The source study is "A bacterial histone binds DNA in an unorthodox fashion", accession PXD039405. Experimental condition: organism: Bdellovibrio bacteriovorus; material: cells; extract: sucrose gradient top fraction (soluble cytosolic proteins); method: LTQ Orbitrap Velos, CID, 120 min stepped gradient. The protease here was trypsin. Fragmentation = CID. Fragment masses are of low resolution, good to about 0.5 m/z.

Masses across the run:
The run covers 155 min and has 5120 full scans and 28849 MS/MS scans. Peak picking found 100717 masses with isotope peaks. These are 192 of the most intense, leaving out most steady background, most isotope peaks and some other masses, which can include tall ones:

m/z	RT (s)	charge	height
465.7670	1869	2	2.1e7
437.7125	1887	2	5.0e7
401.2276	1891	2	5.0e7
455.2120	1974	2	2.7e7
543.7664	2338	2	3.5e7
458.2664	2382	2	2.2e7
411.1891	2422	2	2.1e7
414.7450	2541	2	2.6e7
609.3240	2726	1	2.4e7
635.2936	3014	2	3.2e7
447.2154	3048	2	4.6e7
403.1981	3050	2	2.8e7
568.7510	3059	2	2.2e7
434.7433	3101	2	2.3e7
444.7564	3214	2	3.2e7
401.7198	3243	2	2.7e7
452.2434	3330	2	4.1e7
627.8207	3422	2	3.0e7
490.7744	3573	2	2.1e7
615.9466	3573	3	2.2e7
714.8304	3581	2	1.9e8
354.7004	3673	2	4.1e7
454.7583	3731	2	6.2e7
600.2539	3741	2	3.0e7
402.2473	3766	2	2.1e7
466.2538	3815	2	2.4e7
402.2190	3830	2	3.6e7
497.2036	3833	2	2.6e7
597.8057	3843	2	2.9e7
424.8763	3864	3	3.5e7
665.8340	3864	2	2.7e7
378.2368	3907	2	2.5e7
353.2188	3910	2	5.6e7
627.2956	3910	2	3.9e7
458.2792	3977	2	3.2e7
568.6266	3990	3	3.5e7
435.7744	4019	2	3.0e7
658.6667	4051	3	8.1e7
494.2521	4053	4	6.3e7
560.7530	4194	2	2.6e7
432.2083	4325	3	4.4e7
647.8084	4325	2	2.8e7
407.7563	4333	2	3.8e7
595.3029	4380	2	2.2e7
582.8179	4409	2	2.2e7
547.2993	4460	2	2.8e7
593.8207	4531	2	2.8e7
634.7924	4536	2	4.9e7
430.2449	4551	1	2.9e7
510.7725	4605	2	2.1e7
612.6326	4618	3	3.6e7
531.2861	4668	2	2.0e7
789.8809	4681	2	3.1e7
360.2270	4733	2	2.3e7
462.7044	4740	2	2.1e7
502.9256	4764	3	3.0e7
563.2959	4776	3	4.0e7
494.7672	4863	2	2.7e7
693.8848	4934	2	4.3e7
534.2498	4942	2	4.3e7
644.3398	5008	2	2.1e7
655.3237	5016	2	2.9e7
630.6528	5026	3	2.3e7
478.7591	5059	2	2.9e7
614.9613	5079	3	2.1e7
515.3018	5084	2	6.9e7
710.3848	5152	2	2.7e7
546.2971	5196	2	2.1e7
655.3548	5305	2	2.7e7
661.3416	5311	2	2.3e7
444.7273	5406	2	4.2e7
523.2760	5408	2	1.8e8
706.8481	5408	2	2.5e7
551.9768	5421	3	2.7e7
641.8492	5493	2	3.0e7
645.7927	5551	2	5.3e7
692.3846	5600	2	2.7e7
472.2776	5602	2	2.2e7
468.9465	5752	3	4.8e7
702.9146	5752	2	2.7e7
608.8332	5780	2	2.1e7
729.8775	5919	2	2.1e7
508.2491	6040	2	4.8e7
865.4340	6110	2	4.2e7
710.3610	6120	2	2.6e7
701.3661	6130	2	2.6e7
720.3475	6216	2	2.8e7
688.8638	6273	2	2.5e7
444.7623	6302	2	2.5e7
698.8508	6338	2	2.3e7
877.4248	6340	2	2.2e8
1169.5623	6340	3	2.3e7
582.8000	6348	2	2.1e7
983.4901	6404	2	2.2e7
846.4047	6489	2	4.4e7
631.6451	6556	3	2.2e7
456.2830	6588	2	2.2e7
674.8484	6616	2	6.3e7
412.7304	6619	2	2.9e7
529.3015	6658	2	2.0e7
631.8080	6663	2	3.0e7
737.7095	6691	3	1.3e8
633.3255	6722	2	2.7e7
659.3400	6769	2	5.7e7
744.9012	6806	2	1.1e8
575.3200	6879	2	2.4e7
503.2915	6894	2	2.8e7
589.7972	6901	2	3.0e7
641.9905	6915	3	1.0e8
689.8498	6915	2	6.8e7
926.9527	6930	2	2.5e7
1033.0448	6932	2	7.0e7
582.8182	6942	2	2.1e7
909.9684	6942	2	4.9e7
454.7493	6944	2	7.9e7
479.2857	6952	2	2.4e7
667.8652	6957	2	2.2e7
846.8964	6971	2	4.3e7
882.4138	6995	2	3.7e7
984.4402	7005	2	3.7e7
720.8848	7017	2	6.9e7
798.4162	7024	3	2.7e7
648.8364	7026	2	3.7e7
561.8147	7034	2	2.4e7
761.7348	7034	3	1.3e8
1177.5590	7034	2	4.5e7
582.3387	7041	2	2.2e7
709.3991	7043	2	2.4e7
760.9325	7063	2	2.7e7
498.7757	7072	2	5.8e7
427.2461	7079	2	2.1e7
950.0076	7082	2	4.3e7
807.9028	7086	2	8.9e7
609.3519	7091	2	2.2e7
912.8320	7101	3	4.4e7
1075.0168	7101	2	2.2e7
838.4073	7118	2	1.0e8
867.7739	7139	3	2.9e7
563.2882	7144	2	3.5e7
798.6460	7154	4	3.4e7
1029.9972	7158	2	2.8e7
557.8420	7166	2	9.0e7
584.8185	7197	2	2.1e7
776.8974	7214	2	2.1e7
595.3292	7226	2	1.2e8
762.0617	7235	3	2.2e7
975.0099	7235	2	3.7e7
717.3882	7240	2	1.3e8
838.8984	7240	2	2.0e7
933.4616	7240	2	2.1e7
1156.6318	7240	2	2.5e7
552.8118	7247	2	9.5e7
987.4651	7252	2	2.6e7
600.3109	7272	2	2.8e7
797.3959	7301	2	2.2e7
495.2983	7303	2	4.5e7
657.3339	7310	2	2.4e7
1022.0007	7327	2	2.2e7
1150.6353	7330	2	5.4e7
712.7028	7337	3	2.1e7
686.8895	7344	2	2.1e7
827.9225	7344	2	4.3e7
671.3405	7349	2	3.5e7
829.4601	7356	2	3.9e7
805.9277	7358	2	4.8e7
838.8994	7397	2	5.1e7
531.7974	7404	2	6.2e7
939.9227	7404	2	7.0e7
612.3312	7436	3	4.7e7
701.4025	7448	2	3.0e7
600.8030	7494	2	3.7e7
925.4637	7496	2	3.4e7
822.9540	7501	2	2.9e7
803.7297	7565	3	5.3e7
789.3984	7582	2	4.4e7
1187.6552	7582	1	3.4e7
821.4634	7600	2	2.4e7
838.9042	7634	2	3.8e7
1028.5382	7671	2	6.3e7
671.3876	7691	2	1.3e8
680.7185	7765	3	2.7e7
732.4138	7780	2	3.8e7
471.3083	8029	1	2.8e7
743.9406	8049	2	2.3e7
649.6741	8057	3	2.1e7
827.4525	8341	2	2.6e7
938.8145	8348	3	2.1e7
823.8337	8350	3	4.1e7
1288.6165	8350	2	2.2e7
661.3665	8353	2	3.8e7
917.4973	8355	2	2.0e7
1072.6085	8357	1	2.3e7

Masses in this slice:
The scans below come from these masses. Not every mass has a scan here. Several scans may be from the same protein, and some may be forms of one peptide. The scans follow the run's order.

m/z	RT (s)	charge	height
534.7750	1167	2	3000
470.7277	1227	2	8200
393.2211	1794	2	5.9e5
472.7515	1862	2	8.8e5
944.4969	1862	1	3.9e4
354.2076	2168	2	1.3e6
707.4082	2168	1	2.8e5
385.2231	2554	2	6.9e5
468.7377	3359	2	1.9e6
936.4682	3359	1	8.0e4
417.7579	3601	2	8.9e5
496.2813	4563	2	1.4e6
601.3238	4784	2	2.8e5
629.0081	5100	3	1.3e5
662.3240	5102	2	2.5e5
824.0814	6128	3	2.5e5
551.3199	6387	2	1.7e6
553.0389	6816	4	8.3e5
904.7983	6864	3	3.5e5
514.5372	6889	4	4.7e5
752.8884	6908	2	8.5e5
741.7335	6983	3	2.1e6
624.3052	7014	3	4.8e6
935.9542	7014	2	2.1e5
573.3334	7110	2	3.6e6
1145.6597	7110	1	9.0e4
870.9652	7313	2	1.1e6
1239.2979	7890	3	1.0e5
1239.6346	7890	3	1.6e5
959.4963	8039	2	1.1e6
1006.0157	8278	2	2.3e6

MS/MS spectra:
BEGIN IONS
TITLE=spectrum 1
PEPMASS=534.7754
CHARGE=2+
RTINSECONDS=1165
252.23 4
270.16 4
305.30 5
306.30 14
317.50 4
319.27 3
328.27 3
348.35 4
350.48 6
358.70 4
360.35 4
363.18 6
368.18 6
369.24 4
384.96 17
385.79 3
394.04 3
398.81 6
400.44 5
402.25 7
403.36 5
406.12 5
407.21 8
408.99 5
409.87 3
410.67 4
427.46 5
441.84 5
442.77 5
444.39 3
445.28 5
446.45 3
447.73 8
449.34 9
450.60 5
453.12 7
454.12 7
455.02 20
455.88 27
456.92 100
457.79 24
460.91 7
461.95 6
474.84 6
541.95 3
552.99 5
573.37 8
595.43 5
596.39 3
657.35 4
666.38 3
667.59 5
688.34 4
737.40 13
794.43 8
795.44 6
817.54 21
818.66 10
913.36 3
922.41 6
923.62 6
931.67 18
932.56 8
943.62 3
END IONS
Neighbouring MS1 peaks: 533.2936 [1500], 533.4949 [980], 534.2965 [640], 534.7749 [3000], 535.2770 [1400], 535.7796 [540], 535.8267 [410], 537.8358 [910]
Fragment assignments: y6 = 573.37, y8 = 817.54, y9 = 931.67, b2 = 252.23, b5 = 595.43, b6 = 666.38, b7 = 737.40, b8 = 794.43, b9 = 922.41, b3-H2O = 363.18, y8 iso1 = 818.66, y9 iso1 = 932.56
Suggested sequence: HNEDVAAGKK
Reliability: 0.99
Other possibilities: nothing close
Protein: Electron transfer flavoprotein-ubiquinone oxidoreductase (etf-QO, Q6MPB3)

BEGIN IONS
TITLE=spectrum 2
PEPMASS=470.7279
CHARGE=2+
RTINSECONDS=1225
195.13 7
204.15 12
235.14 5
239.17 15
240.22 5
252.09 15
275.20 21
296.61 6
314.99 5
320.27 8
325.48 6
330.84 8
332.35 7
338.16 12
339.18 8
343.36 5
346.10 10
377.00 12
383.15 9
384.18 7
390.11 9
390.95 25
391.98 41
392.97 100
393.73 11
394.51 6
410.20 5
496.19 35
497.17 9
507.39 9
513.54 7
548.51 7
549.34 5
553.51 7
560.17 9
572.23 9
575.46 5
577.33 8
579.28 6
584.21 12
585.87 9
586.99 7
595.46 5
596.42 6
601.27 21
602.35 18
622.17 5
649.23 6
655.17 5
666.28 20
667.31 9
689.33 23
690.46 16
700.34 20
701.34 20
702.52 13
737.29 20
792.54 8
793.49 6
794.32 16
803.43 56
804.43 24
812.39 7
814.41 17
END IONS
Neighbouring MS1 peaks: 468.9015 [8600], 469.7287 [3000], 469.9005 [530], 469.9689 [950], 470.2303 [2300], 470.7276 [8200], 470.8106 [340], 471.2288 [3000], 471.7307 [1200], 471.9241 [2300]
Relative to scan 1, this peptide measures about 128.10 Da lighter. The peaks in common include that scan's b2, b6, b7 and b8. Shifted by that mass: that scan's y8 to 689.33 (y7 here), y9 to 803.43 (y8 here).
Fragment assignments: y2 = 204.15, y3 = 275.20, y4 = 346.10, y6 = 560.17, y7 = 689.33, y8 = 803.43, b2 = 252.09, b4 = 496.19, b6 = 666.28, b7 = 737.29, b8 = 794.32, b2-NH3 = 235.14, b6-NH3 = 649.23, b4 iso1 = 497.17, b6 iso1 = 667.31, y8 iso1 = 804.43
Suggested sequence: HNEDVAAGK
Reliability: 0.99
Other possibilities: nothing close
Protein: Electron transfer flavoprotein-ubiquinone oxidoreductase (etf-QO, Q6MPB3)

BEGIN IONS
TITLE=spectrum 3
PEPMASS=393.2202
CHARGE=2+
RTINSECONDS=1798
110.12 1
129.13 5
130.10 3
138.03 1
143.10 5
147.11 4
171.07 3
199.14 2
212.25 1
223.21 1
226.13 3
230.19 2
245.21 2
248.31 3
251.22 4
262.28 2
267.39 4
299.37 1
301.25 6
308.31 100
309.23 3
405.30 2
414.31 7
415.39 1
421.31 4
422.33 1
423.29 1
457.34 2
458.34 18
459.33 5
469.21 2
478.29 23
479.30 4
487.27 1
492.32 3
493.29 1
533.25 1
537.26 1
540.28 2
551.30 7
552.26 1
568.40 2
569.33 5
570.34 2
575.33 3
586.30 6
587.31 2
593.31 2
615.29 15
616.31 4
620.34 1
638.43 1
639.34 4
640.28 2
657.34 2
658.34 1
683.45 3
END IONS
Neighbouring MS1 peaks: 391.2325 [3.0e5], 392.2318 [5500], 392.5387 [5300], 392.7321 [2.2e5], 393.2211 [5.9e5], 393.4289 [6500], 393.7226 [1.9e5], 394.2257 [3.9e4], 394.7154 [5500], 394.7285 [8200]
Fragment assignments: y1 = 147.11, y4 = 478.29, y5 = 615.29, b2 = 171.07, b4 = 421.31, b5 = 492.32, b6 = 639.34, y1-H2O = 129.13, a2 = 143.10, y5++ or b3 = 308.31, b4 iso1 = 422.33, y4 iso1 = 479.30, b5 iso1 = 493.29, y5 iso1 = 616.31, b6 iso1 = 640.28
Suggested sequence: GIHLAM[+15.9949]K
Reliability: 0.98
Other possibilities: nothing close
Protein: Electron transfer flavoprotein-ubiquinone oxidoreductase (etf-QO, Q6MPB3)

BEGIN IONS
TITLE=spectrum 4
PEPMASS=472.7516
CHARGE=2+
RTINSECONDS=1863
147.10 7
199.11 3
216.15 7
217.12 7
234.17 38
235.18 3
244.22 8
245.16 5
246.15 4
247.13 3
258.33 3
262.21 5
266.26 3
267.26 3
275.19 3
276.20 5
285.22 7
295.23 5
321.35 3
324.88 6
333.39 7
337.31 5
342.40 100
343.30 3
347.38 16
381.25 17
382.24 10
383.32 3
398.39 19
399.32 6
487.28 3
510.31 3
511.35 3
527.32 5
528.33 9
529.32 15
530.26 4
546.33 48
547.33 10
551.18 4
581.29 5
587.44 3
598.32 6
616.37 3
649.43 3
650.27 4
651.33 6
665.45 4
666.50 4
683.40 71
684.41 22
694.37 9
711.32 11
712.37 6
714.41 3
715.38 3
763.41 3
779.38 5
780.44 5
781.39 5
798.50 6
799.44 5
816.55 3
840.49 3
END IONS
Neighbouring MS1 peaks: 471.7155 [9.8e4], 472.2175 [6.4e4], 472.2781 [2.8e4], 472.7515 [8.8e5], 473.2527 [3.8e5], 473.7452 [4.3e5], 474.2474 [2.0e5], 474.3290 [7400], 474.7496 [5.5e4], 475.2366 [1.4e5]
Fragment assignments: y1 = 147.10, y3 = 347.38, y5 = 546.33, y6 = 683.40, y6++ = 342.40, b2 = 262.21, b4 = 527.32, b5 = 598.32, b6 = 711.32, b7 = 798.50, y2-H2O = 216.15, y2-NH3 = 217.12, y5-H2O = 528.33, y5-NH3 = 529.32, y6-H2O = 665.45, b2-H2O = 244.22, b3-H2O = 381.25, b4-NH3 = 510.31, b5-NH3 = 581.29, b6-NH3 = 694.37, b7-H2O = 780.44, y2 or a2 = 234.17, y5-NH3 iso1 = 530.26, y5 iso1 = 547.33, y6 iso1 = 684.41, b6 iso1 = 712.37
Suggested sequence: NFHQALSK
Reliability: 0.99
Other possibilities: nothing close
Protein: Electron transfer flavoprotein-ubiquinone oxidoreductase (etf-QO, Q6MPB3)

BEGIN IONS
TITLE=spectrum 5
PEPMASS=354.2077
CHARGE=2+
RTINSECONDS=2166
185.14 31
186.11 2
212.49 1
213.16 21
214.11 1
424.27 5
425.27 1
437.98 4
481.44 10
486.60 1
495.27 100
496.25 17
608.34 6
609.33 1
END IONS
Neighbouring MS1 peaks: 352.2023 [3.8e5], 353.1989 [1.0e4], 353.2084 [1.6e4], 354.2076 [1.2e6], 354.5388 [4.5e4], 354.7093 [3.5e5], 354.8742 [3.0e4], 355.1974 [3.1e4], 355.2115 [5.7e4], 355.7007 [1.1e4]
Fragment assignments: y4 = 424.27, y5 = 495.27, y6 = 608.34, b2 = 213.16, a2 = 185.14, y4 iso1 = 425.27, y5 iso1 = 496.25, y6 iso1 = 609.33
Suggested sequence: VIAYGGK
Reliability: 0.99
Other possibilities: nothing close
Protein: Electron transfer flavoprotein-ubiquinone oxidoreductase (etf-QO, Q6MPB3)

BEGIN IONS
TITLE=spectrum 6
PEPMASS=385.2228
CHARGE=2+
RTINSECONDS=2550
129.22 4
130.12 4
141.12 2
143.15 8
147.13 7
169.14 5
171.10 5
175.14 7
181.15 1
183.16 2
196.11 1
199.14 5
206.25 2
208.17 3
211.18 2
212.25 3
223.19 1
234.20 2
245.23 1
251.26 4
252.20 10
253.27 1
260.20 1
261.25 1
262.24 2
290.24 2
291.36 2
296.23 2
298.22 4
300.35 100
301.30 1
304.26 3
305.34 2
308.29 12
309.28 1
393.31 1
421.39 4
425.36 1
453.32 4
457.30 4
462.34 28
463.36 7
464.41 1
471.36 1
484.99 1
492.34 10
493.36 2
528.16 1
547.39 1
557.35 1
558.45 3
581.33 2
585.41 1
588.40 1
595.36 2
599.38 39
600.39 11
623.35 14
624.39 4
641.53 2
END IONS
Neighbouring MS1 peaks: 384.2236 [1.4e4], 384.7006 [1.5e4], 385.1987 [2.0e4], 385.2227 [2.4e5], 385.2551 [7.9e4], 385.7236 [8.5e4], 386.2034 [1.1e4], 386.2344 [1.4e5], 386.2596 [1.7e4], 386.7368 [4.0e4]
Relative to scan 3, this peptide measures about 15.99 Da lighter. Shared peaks include that scan's b2, b4, b5 and y1. Shifted by that mass: that scan's b6 to 623.35, y4 to 462.34, y5 to 599.38.
Fragment assignments: y1 = 147.13, y4 = 462.34, y5 = 599.38, y5++ = 300.35, b2 = 171.10, b3 = 308.29, b4 = 421.39, b5 = 492.34, b6 = 623.35, y1-H2O = 129.22, y1-NH3 = 130.12, a2 = 143.15, y4 iso1 = 463.36, b5 iso1 = 493.36, y5 iso1 = 600.39, b6 iso1 = 624.39
Suggested sequence: GIHLAMK
Reliability: 0.98
Other possibilities: nothing close
Protein: Electron transfer flavoprotein-ubiquinone oxidoreductase (etf-QO, Q6MPB3)

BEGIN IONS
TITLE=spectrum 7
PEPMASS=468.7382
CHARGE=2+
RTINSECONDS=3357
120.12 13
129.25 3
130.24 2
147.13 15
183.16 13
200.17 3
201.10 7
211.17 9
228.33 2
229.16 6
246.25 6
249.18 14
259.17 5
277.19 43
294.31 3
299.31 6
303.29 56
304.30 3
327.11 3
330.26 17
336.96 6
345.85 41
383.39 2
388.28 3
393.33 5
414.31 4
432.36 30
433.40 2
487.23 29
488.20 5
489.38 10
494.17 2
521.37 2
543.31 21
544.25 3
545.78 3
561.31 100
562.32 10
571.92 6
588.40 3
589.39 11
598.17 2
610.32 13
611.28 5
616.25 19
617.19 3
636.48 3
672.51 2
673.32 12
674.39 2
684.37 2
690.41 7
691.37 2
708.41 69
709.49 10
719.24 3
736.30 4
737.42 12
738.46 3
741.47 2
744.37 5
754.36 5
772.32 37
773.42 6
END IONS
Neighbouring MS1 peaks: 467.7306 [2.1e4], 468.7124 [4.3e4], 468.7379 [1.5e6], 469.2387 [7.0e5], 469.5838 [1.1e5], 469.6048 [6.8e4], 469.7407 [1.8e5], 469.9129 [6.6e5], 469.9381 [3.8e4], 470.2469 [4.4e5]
Fragment assignments: y1 = 147.13, y2 = 246.25, y3 = 303.29, y4 = 432.36, y5 = 561.31, y6 = 708.41, y1-H2O = 129.25, y4-H2O = 414.31, y5-H2O = 543.31, y6-H2O = 690.41, y6-H2O++ = 345.85, b2-H2O = 211.17, b4-H2O = 487.23, b5-H2O = 616.25, b6-H2O = 673.32, b7-H2O = 772.32, a2 = 201.10, imm. F = 120.12, y4 iso1 = 433.40, b4-H2O iso1 = 488.20, y5 iso1 = 562.32, b5-H2O iso1 = 617.19, b6-H2O iso1 = 674.39, y6 iso1 = 709.49, b7-H2O iso1 = 773.42
Suggested sequence: EVFEEGVK
Reliability: 0.99
Other possibilities: nothing close
Protein: Electron transfer flavoprotein-ubiquinone oxidoreductase (etf-QO, Q6MPB3)

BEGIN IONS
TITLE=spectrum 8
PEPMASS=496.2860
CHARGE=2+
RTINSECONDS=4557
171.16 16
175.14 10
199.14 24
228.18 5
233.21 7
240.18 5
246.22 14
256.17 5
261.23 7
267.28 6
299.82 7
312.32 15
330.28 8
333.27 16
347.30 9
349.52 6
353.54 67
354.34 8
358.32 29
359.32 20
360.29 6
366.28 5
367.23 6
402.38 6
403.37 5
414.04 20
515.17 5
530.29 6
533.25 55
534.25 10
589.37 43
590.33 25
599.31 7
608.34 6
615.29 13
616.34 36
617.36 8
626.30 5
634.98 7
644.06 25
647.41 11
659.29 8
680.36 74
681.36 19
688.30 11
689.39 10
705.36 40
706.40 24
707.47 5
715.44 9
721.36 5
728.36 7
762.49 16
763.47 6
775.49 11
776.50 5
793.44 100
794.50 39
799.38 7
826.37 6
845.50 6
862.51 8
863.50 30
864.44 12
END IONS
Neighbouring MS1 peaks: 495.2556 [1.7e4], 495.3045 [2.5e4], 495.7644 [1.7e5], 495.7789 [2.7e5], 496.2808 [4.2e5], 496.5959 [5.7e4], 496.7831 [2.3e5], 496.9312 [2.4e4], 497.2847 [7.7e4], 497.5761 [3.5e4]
Fragment assignments: y1 = 175.14, y3 = 333.27, y5 = 533.25, y5++ = 267.28, y6 = 680.36, y7 = 793.44, b2 = 199.14, b3 = 312.32, b5 = 530.29, b6 = 659.29, b8-H2O = 799.38, a2 = 171.16, y5 iso1 = 534.25, y6 iso1 = 681.36, y7 iso1 = 794.50
Suggested sequence: VVIFAEGTR
Reliability: 0.98
Other possibilities: nothing close
Protein: Electron transfer flavoprotein-ubiquinone oxidoreductase (etf-QO, Q6MPB3)

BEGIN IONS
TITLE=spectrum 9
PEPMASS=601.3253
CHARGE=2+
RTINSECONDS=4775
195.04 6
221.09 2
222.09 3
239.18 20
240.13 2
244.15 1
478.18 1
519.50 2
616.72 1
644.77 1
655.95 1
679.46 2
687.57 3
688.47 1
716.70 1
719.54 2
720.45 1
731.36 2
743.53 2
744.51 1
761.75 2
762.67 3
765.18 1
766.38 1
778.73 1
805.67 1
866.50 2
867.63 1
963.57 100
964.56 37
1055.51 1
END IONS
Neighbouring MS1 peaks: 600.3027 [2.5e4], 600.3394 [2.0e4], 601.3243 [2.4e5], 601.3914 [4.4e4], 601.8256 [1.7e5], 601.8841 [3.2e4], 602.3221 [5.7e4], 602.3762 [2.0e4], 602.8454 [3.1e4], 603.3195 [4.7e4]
Fragment assignments: y6 = 719.54, y7 = 866.50, y8 = 963.57, b2 = 239.18, b2-NH3 = 222.09, y6 iso1 = 720.45, y7 iso1 = 867.63, y8 iso1 = 964.56
Suggested sequence: THPFLQSMLK
Reliability: 0.99
Other possibilities: nothing close
Protein: Electron transfer flavoprotein-ubiquinone oxidoreductase (etf-QO, Q6MPB3)

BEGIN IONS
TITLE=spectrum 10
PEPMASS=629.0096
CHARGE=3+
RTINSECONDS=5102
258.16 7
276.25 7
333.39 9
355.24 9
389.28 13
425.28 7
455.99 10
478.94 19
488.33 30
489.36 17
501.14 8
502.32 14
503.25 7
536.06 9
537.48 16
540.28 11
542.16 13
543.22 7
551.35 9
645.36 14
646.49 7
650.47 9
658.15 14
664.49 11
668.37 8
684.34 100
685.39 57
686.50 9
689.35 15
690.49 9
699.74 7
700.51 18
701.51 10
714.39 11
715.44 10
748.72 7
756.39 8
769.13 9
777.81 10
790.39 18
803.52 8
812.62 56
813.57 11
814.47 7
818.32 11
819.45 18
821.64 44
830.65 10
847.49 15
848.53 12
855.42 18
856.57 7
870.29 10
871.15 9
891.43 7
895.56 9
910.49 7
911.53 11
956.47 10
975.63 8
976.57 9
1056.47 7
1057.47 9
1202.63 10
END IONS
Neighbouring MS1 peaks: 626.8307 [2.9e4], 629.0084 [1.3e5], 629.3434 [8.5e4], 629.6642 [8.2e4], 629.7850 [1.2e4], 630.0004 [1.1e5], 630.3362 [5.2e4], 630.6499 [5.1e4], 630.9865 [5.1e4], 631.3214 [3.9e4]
Fragment assignments: y2 = 276.25, y3 = 389.28, y4 = 488.33, y6 = 700.51, y7 = 847.49, y8 = 975.63, y11++ = 658.15, b6 = 684.34, b8 = 910.49, b8++ = 455.99, y2-H2O = 258.16, b4-H2O = 425.28, b6 iso1 = 685.39, y6 iso1 = 701.51
Suggested sequence: KQGEQIPEQM[+15.9949]IVVLEK
Reliability: 0.99
Other possibilities: nothing close
Protein: Electron transfer flavoprotein-ubiquinone oxidoreductase (etf-QO, Q6MPB3)

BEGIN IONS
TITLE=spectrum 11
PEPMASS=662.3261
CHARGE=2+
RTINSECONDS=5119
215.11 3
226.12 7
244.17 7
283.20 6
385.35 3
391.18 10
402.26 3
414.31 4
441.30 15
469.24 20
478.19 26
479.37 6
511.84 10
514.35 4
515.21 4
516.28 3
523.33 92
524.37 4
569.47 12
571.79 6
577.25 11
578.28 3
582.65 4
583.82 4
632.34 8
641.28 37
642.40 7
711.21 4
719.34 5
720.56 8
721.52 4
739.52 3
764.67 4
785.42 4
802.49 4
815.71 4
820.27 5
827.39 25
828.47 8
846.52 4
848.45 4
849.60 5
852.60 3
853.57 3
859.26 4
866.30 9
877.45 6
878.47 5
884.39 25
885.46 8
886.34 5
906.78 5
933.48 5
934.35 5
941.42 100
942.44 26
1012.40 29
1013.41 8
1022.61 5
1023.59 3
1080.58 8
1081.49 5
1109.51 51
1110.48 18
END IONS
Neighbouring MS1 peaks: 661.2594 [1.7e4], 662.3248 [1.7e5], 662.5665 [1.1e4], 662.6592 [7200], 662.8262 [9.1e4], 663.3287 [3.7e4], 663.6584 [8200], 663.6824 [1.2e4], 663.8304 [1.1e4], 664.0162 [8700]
Fragment assignments: y2 = 244.17, y3 = 391.18, y4 = 478.19, y5 = 641.28, y6 = 827.39, y6++ = 414.31, y7 = 884.39, y8 = 941.42, y9 = 1012.40, y10 = 1109.51, b2 = 215.11, b8 = 846.52, b9 = 933.48, b10 = 1080.58, y2-H2O = 226.12, y7-H2O = 866.30, a6 = 469.24, y5 iso1 = 642.40, y7 iso1 = 885.46, y8 iso1 = 942.44, y9 iso1 = 1013.41, b10 iso1 = 1081.49, y10 iso1 = 1110.48
Suggested sequence: TLPAGGWYSM[+15.9949]PK
Reliability: 0.99
Other possibilities: nothing close
Protein: Electron transfer flavoprotein-ubiquinone oxidoreductase (etf-QO, Q6MPB3)

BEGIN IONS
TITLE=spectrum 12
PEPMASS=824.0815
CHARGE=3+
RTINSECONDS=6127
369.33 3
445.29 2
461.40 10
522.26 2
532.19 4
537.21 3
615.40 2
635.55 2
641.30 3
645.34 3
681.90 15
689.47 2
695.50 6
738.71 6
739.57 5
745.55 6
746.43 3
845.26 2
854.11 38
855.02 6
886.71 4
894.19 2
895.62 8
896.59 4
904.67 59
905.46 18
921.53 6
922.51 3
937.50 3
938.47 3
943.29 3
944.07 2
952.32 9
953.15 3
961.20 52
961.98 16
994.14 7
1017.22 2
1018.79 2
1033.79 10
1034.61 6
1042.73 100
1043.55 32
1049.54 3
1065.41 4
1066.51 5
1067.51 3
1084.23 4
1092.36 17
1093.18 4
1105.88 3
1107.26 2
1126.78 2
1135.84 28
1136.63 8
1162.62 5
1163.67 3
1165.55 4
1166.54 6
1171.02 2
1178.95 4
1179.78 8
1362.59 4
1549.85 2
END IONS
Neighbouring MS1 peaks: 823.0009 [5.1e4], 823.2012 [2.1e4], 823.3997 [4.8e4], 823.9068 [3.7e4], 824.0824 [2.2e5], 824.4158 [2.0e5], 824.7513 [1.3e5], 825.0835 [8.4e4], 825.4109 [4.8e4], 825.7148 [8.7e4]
Fragment assignments: y8 = 921.53, y8++ = 461.40, y10 = 1165.55, y15++ = 854.11, y16++ = 904.67, y17++ = 961.20, y18++ = 1042.73, y19++ = 1092.36, y20++ = 1135.84, b14 = 1549.85, b19++ = 1049.54, y18-H2O++ = 1033.79, b5-H2O = 532.19, b6-H2O = 645.34, y17-H2O++ or y17-NH3++ = 952.32
Suggested sequence: LSSVYLTGTMHDEDSPNHLILK
Reliability: 0.99
Other possibilities: nothing close
Protein: Electron transfer flavoprotein-ubiquinone oxidoreductase (etf-QO, Q6MPB3)

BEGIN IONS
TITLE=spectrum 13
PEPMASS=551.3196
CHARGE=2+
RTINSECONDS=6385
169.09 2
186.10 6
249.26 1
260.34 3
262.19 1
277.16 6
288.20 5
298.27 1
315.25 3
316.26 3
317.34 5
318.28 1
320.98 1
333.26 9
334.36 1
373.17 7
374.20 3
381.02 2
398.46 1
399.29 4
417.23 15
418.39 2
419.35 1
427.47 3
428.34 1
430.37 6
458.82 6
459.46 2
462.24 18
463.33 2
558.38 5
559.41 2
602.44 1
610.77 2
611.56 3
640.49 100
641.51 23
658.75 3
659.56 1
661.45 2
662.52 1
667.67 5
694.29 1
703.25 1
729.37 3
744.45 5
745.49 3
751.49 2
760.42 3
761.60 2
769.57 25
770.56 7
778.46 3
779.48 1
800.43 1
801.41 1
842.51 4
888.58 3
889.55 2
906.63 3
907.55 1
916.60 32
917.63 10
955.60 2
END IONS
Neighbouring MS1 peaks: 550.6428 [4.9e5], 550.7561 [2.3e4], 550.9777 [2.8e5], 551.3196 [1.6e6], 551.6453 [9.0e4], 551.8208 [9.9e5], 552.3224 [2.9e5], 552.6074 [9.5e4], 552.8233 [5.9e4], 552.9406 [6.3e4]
Fragment assignments: y2 = 260.34, y6 = 640.49, y7 = 769.57, y8 = 916.60, y8++ = 458.82, b2 = 186.10, b3 = 333.26, b4 = 462.24, b7 = 729.37, b8 = 842.51, b9 = 955.60, y7-H2O = 751.49, b3-H2O = 315.25, b4 iso1 = 463.33, y6 iso1 = 641.51, y7 iso1 = 770.56, y8 iso1 = 917.63
Suggested sequence: ANFEPGLILK
Reliability: 0.99
Other possibilities: nothing close
Protein: Electron transfer flavoprotein-ubiquinone oxidoreductase (etf-QO, Q6MPB3)

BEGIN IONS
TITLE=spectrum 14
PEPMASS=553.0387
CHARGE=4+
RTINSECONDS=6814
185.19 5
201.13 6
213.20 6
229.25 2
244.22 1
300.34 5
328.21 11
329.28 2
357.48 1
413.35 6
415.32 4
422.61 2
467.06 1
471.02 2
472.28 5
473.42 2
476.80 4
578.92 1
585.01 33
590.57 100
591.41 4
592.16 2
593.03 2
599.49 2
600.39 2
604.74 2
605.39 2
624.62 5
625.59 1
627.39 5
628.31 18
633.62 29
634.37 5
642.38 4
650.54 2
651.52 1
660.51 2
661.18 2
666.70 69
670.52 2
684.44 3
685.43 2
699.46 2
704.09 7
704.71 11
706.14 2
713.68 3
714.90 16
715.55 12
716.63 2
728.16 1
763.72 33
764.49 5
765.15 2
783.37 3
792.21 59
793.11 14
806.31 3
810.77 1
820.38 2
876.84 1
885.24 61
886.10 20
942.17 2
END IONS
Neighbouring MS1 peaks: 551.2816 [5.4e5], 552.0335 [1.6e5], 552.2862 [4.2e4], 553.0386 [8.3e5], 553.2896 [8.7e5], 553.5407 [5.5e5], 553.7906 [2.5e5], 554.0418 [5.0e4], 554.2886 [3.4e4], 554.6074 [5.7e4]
Fragment assignments: y11++ = 633.62, y12++ = 714.90, y13++ = 763.72, y14++ = 792.21, y15++ = 885.24, y15+++ = 590.57, y16+++ = 628.31, y17+++ = 666.70, b2 = 213.20, b3 = 328.21, b5 = 627.39, b6 = 684.44, a2 = 185.19
Suggested sequence: VLDIWGPYGLDHEDNKLPK
Reliability: 0.99
Other possibilities: nothing close
Protein: Electron transfer flavoprotein-ubiquinone oxidoreductase (etf-QO, Q6MPB3)

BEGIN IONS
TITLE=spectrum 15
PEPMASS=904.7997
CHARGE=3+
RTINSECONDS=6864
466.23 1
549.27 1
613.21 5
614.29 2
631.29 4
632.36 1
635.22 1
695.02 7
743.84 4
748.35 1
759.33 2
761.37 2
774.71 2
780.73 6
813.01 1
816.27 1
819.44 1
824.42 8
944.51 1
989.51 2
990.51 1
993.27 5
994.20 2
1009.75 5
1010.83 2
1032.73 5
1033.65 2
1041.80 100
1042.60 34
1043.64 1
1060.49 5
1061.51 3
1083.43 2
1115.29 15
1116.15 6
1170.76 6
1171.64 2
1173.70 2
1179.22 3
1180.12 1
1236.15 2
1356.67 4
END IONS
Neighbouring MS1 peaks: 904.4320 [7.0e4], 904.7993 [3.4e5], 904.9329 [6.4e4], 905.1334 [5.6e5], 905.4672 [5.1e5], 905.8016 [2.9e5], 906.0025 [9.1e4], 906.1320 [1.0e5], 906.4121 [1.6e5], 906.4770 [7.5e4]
Fragment assignments: y19++ = 993.27, y20++ = 1041.80, y20+++ = 695.02, y21++ = 1115.29, y21+++ = 743.84, y22++ = 1179.22, y23+++ = 824.42, b5 = 631.29, y12-NH3 = 1356.67, b5-H2O = 613.21, b5-H2O iso1 = 614.29, b5 iso1 = 632.36
Suggested sequence: EIIQM[+15.9949]PPGTVEAGQVIHTM[+15.9949]GFPLSK
Reliability: 0.90
Other possibilities: nothing close
Protein: Electron transfer flavoprotein-ubiquinone oxidoreductase (etf-QO, Q6MPB3)

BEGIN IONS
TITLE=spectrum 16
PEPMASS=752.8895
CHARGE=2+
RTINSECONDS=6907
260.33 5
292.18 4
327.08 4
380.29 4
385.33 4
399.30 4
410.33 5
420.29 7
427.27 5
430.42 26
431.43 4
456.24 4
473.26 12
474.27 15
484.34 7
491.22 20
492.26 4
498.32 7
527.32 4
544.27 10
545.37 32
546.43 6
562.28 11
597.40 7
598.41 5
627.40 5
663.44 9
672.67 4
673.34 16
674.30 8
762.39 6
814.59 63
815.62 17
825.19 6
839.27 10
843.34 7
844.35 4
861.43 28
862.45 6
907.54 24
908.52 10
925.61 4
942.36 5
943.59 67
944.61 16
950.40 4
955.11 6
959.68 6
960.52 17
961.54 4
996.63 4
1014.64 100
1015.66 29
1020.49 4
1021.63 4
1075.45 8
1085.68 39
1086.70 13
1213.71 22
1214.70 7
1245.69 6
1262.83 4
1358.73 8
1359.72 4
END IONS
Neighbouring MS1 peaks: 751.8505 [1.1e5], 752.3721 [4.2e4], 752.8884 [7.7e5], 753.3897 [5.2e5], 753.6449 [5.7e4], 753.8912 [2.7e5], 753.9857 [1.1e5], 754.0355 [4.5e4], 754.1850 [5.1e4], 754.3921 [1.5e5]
Fragment assignments: y2 = 260.33, y4 = 430.42, y5 = 545.37, y8 = 814.59, y9 = 943.59, y10 = 1014.64, y11 = 1085.68, y12 = 1213.71, b3 = 292.18, b4 = 420.29, b5 = 491.22, b6 = 562.28, b8 = 762.39, b9 = 861.43, b10 = 960.52, b11 = 1075.45, b13 = 1245.69, b14 = 1358.73, y5-H2O = 527.32, y6-NH3 = 627.40, y9-H2O = 925.61, y10-H2O = 996.63, b5-H2O = 473.26, b5-NH3 = 474.27, b6-H2O = 544.27, b7-H2O = 673.34, b9-H2O = 843.34, y4 iso1 = 431.43, b5 iso1 = 492.26, y5 iso1 = 546.43, y8 iso1 = 815.62, b9 iso1 = 862.45, y9 iso1 = 944.61, b10 iso1 = 961.54, y10 iso1 = 1015.66, y11 iso1 = 1086.70, y12 iso1 = 1214.70, b14 iso1 = 1359.72
Suggested sequence: SGM[+15.9949]QAAEAVVDGLIK
Reliability: 0.99
Other possibilities: nothing close
Protein: Electron transfer flavoprotein-ubiquinone oxidoreductase (etf-QO, Q6MPB3)

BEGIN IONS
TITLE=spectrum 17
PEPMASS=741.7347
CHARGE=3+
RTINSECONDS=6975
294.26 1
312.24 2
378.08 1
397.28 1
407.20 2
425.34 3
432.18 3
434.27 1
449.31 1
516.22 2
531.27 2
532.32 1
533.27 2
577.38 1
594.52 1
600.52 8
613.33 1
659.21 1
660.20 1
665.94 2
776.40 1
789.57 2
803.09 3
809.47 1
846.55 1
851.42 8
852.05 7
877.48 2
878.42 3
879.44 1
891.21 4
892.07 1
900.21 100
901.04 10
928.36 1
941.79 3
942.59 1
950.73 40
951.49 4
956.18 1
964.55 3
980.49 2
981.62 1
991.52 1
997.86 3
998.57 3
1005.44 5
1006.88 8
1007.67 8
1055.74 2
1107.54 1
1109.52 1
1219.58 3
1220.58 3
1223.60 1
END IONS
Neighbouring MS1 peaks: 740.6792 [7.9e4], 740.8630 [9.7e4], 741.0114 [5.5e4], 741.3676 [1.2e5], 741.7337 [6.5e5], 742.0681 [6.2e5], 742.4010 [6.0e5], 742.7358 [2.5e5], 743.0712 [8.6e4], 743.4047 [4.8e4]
Fragment assignments: y9 = 980.49, y14++ = 803.09, y15++ = 851.42, y16++ = 900.21, y16+++ = 600.52, y17++ = 950.73, y19++ = 1055.74, b4 = 425.34, y5-NH3 = 516.22, y9 iso1 = 981.62
Suggested sequence: LPITPPPFHNEGNYIVSLSK
Reliability: 0.99
Other possibilities: nothing close
Protein: Electron transfer flavoprotein-ubiquinone oxidoreductase (etf-QO, Q6MPB3)

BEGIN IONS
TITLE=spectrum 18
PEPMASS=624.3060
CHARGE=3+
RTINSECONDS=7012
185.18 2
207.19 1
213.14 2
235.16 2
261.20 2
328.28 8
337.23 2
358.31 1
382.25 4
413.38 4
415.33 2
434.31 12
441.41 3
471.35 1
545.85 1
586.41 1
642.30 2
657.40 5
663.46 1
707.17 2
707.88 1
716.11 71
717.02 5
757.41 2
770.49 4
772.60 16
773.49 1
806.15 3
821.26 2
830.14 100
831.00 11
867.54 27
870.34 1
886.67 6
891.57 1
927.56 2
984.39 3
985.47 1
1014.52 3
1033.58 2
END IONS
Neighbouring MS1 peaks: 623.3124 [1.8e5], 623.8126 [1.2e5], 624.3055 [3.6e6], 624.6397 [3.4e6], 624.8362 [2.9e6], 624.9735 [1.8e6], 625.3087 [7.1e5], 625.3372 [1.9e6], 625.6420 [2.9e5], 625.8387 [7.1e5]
Fragment assignments: y5 = 642.30, y8 = 927.56, y12++ = 716.11, y13++ = 772.60, y14++ = 830.14, y15++ = 886.67, b3 = 328.28, b4 = 441.41, b14++ = 806.15, a4 = 413.38
Suggested sequence: VLDIWGPYGLDHEDNK
Reliability: 0.99
Other possibilities: nothing close
Protein: Electron transfer flavoprotein-ubiquinone oxidoreductase (etf-QO, Q6MPB3)

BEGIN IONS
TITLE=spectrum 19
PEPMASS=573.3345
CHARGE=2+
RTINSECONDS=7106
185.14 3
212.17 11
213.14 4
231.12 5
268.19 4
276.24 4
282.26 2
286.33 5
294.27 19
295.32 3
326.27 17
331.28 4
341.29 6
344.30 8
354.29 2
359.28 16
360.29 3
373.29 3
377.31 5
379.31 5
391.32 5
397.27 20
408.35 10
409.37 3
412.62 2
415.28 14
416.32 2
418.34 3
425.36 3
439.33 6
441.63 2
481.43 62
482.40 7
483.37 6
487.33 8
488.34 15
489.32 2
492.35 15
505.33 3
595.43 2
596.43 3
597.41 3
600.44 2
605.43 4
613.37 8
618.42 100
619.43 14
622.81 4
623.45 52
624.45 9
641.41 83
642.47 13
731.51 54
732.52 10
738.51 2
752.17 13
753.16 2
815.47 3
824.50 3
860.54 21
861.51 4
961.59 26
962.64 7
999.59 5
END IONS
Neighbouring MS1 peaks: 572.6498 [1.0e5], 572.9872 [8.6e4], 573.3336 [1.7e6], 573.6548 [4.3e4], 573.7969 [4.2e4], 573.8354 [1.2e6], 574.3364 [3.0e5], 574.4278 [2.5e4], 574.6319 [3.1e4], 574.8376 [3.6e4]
Fragment assignments: y2 = 294.27, y3 = 408.35, y4 = 505.33, y5 = 618.42, y6 = 731.51, y7 = 860.54, y8 = 961.59, y8++ = 481.43, b2 = 185.14, b3 = 286.33, b4 = 415.28, b6 = 641.41, b7 = 738.51, b9 = 999.59, y2-H2O = 276.24, y3-NH3 = 391.32, y4-H2O = 487.33, y4-NH3 = 488.34, y5-H2O = 600.44, b3-H2O = 268.19, b4-H2O = 397.27, b6-H2O = 623.45, a8 = 824.50, y3 iso1 = 409.37, b4 iso1 = 416.32, y4-NH3 iso1 = 489.32, y5 iso1 = 619.43, b6-H2O iso1 = 624.45, b6 iso1 = 642.47, y6 iso1 = 732.52, y7 iso1 = 861.51, y8 iso1 = 962.64
Suggested sequence: ALTELIPNFK
Reliability: 0.99
Other possibilities: nothing close
Protein: Electron transfer flavoprotein-ubiquinone oxidoreductase (etf-QO, Q6MPB3)

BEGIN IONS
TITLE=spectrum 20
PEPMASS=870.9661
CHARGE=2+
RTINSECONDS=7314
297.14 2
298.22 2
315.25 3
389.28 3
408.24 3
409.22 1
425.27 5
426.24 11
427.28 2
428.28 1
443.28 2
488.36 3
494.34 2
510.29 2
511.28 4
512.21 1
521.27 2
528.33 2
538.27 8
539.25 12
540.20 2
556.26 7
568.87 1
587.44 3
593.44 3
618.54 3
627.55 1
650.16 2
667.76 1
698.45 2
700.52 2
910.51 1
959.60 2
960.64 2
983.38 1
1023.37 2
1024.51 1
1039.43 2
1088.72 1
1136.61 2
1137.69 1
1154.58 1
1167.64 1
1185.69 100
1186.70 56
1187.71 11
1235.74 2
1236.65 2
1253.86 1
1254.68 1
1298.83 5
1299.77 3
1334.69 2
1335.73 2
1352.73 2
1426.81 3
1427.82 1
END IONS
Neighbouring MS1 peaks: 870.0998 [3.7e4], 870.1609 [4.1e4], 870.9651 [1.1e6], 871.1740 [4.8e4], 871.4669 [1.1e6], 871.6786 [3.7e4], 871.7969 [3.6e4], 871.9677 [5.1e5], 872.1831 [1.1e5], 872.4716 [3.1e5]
Compared with scan 10, this peptide measures about 144.09 Da lighter. Shared peaks include that scan's y3, y4 and y6.
Fragment assignments: y3 = 389.28, y4 = 488.36, y5 = 587.44, y6 = 700.52, y8 = 959.60, y10 = 1185.69, y10++ = 593.44, y11 = 1298.83, y12 = 1426.81, b3 = 315.25, b5 = 556.26, b8 = 910.51, b10 = 1154.58, b12 = 1352.73, b3-NH3 = 298.22, b4-H2O = 425.27, b4-NH3 = 426.24, b5-H2O = 538.27, b5-NH3 = 539.25, b11-NH3 = 1236.65, a5 = 528.33, b4-NH3 iso1 = 427.28, b5-NH3 iso1 = 540.20, y8 iso1 = 960.64, y10 iso1 = 1186.70, y11 iso1 = 1299.77, y12 iso1 = 1427.82
Suggested sequence: QGEQIPEQMIVVLEK
Reliability: 0.99
Other possibilities: nothing close
Protein: Electron transfer flavoprotein-ubiquinone oxidoreductase (etf-QO, Q6MPB3)

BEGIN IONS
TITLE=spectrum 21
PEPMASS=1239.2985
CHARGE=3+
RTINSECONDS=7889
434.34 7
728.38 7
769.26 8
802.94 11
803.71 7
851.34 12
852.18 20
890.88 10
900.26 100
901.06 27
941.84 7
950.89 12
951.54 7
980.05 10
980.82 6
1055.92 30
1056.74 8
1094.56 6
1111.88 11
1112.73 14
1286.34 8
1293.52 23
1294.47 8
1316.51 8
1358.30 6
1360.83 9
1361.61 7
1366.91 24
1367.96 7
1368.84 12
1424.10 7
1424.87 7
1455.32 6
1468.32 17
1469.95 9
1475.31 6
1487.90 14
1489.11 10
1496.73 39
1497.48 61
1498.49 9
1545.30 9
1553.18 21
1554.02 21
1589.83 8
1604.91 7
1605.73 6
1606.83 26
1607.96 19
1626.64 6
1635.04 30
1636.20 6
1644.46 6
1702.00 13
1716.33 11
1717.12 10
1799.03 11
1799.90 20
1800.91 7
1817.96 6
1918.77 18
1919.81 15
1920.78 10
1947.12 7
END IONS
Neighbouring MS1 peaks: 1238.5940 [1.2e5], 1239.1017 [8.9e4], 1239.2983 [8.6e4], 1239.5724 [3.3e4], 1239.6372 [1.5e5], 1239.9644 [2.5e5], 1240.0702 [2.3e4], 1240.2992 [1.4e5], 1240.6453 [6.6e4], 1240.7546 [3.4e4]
Fragment assignments: y4 = 434.34, y12 = 1360.83, y14 = 1604.91, y14++ = 802.94, y15 = 1702.00, y16 = 1799.03, y16++ = 900.26, y20++ = 1111.88, y23++ = 1293.52, y24++ = 1366.91, y25++ = 1424.10, y27++ = 1496.73, y28++ = 1553.18, y30++ = 1716.33, b14 = 1606.83, b24++ = 1368.84, y16-H2O++ = 890.88, b14-NH3 = 1589.83, b16-NH3 = 1799.90, b8-H2O or y15++ = 851.34, y14 iso1 = 1605.73, b14 iso1 = 1607.96
Suggested sequence: DAVYYLGSDFSFKLPITPPPFHNEGNYIVSLSK
Reliability: 0.99
Other possibilities: nothing close
Protein: Electron transfer flavoprotein-ubiquinone oxidoreductase (etf-QO, Q6MPB3)

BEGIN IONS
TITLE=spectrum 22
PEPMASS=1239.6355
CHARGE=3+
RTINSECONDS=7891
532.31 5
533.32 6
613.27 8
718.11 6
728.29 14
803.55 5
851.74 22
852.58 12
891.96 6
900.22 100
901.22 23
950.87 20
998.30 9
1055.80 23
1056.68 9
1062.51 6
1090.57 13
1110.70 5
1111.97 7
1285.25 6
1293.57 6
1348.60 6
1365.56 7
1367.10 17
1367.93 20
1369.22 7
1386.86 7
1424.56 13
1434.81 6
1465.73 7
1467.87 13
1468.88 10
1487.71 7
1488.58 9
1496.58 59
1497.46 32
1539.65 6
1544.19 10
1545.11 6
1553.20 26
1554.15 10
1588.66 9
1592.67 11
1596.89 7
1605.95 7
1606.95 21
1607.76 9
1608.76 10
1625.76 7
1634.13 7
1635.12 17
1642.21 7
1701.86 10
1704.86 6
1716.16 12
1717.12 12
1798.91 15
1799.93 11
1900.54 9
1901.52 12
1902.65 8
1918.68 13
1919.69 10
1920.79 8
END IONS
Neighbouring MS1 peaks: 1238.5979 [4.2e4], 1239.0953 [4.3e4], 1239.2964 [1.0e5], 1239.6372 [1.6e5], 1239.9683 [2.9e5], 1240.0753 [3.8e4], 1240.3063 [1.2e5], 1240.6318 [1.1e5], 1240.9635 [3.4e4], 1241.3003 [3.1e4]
Fragment assignments: y5 = 533.32, y14 = 1605.95, y14++ = 803.55, y23++ = 1293.57, y24++ = 1367.10, y25++ = 1424.56, y27++ = 1496.58, y28++ = 1553.20, y29++ = 1635.12, y29+++ = 1090.57, y30++ = 1716.16, b12 = 1365.56, b14 = 1606.95, b24++ = 1369.22, b28++ = 1592.67, b29++ = 1642.21, y27-H2O++ = 1487.71, y29-H2O++ = 1625.76, b16-H2O = 1798.91, a13 = 1465.73, y16++ or b16-H2O++ = 900.22, b14-H2O or y14-NH3 = 1588.66, b14 iso1 = 1607.76
Suggested sequence: DAVYYLGSDFSFKLPITPPPFHN[+0.9840]EGNYIVSLSK
Reliability: 0.40
Other possibilities: DAVYYLGSDFSFKLPITPPPFHNEGN[+0.9840]YIVSLSK, probability 0.35
Protein: Electron transfer flavoprotein-ubiquinone oxidoreductase (etf-QO, Q6MPB3), if the peptide is right

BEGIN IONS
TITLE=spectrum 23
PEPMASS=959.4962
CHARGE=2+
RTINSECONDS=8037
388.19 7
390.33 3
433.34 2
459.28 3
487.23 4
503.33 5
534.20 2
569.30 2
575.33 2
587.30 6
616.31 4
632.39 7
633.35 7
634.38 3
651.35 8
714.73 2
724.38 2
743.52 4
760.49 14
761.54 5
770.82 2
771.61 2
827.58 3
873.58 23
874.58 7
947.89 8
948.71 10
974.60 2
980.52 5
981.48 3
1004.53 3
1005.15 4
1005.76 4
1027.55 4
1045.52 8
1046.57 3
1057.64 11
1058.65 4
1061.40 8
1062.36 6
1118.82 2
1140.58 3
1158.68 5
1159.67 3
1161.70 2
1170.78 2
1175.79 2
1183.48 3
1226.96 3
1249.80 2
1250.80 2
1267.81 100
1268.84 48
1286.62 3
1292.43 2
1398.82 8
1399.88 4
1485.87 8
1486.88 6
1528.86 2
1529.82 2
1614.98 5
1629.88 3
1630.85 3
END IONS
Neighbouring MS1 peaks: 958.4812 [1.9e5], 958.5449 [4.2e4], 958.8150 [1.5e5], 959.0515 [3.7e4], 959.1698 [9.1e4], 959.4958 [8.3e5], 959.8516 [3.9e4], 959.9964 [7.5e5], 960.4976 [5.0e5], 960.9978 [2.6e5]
Fragment assignments: y4 = 390.33, y5 = 503.33, y6 = 632.39, y7 = 760.49, y8 = 873.58, y10 = 1057.64, y11 = 1170.78, y12 = 1267.81, y13 = 1398.82, y14 = 1485.87, y15 = 1614.98, b4 = 433.34, b6 = 651.35, b9 = 974.60, b10 = 1045.52, b11 = 1158.68, b12 = 1286.62, b14 = 1528.86, b15 = 1629.88, y12-H2O = 1249.80, y12-NH3 = 1250.80, b10-H2O = 1027.55, b11-H2O = 1140.58, y7 iso1 = 761.54, y8 iso1 = 874.58, b10 iso1 = 1046.57, y10 iso1 = 1058.65, b11 iso1 = 1159.67, y12 iso1 = 1268.84, y13 iso1 = 1399.88, y14 iso1 = 1486.88, b14 iso1 = 1529.82, b15 iso1 = 1630.85
Suggested sequence: GM[+15.9949]VESMPLLALQELTGGR
Reliability: 0.95
Other possibilities: nothing close
Protein: Electron transfer flavoprotein-ubiquinone oxidoreductase (etf-QO, Q6MPB3)

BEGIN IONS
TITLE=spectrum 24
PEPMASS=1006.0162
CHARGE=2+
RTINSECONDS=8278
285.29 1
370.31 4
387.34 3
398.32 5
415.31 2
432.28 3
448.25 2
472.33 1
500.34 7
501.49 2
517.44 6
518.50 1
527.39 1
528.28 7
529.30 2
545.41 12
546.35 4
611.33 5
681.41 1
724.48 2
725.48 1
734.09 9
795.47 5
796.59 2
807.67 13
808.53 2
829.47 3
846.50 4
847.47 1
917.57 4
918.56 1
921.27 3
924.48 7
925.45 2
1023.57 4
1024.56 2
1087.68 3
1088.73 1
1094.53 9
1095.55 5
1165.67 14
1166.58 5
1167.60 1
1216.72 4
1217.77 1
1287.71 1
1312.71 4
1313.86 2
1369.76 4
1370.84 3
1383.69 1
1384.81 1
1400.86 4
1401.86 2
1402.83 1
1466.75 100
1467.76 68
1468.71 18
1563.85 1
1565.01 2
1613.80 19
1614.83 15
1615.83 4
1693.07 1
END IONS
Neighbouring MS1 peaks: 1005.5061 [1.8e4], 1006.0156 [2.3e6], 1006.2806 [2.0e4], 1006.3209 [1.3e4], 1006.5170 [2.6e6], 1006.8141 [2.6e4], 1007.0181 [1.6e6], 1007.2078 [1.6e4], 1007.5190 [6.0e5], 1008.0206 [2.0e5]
Fragment assignments: y4 = 448.25, y5 = 611.33, y6 = 724.48, y7 = 795.47, y8 = 924.48, y9 = 1023.57, y10 = 1094.53, y11 = 1165.67, y12 = 1312.71, y13 = 1369.76, y14 = 1466.75, y14++ = 734.09, y15 = 1613.80, y15++ = 807.67, y17++ = 921.27, b4 = 398.32, b5 = 545.41, b8 = 846.50, b9 = 917.57, b11 = 1087.68, b12 = 1216.72, b13 = 1287.71, b14 = 1400.86, b15 = 1563.85, b5-H2O = 527.39, b5-NH3 = 528.28, b7-H2O = 681.41, b8-NH3 = 829.47, a4 = 370.31, a5 = 517.44, b5-NH3 iso1 = 529.30, b5 iso1 = 546.35, y6 iso1 = 725.48, y7 iso1 = 796.59, b8 iso1 = 847.47, b9 iso1 = 918.56, y8 iso1 = 925.45, y9 iso1 = 1024.56, b11 iso1 = 1088.73, y10 iso1 = 1095.55, y11 iso1 = 1166.58, b12 iso1 = 1217.77, y12 iso1 = 1313.86, y13 iso1 = 1370.84, b14 iso1 = 1401.86, y14 iso1 = 1467.76, y15 iso1 = 1614.83
Suggested sequence: GINIFPGFAAVEALYEGDK
Reliability: 0.99
Other possibilities: nothing close
Protein: Electron transfer flavoprotein-ubiquinone oxidoreductase (etf-QO, Q6MPB3)

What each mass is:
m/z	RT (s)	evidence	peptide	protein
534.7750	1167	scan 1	HNEDVAAGKK	etf-QO
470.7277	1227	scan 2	HNEDVAAGK	etf-QO
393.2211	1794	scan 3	GIHLAM[+15.9949]K	etf-QO
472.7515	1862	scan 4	NFHQALSK	etf-QO
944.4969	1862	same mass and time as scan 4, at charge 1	NFHQALSK	etf-QO
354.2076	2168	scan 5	VIAYGGK	etf-QO
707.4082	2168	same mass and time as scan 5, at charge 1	VIAYGGK	etf-QO
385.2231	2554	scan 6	GIHLAMK	etf-QO
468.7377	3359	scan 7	EVFEEGVK	etf-QO
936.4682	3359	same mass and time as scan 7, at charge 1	EVFEEGVK	etf-QO
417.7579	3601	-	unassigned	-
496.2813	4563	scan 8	VVIFAEGTR	etf-QO
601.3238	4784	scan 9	THPFLQSMLK	etf-QO
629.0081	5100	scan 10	KQGEQIPEQM[+15.9949]IVVLEK	etf-QO
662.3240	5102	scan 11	TLPAGGWYSM[+15.9949]PK	etf-QO
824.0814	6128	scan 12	LSSVYLTGTMHDEDSPNHLILK	etf-QO
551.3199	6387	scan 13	ANFEPGLILK	etf-QO
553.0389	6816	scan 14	VLDIWGPYGLDHEDNKLPK	etf-QO
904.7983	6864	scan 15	EIIQM[+15.9949]PPGTVEAGQVIHTM[+15.9949]GFPLSK	etf-QO
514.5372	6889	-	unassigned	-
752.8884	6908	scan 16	SGM[+15.9949]QAAEAVVDGLIK	etf-QO
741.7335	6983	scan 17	LPITPPPFHNEGNYIVSLSK	etf-QO
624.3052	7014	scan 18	VLDIWGPYGLDHEDNK	etf-QO
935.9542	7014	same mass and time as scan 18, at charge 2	VLDIWGPYGLDHEDNK	etf-QO
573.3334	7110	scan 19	ALTELIPNFK	etf-QO
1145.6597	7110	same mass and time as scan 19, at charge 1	ALTELIPNFK	etf-QO
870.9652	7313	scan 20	QGEQIPEQMIVVLEK	etf-QO
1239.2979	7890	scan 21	DAVYYLGSDFSFKLPITPPPFHNEGNYIVSLSK	etf-QO
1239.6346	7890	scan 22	DAVYYLGSDFSFKLPITPPPFHN[+0.9840]EGNYIVSLSK (only a guess)	etf-QO, if the peptide is right
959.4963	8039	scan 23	GM[+15.9949]VESMPLLALQELTGGR	etf-QO
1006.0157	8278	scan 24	GINIFPGFAAVEALYEGDK	etf-QO

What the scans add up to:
- Scans 1, 2, 3, 4, 5, 6, 7, 8, 9, 10, 11, 12, 13, 14, 15, 16, 17, 18, 19, 20, 21, 23 and 24: 22 peptides of Electron transfer flavoprotein-ubiquinone oxidoreductase (etf-QO, Q6MPB3). These scans cover residues 43-67, 85-94, 107-139, 152-170, 189-198, 201-209, 229-261, 302-311, 315-333, 356-377, 407-432, 451-469 and 479-500 of its 578 residues. Scan 22 may belong here too.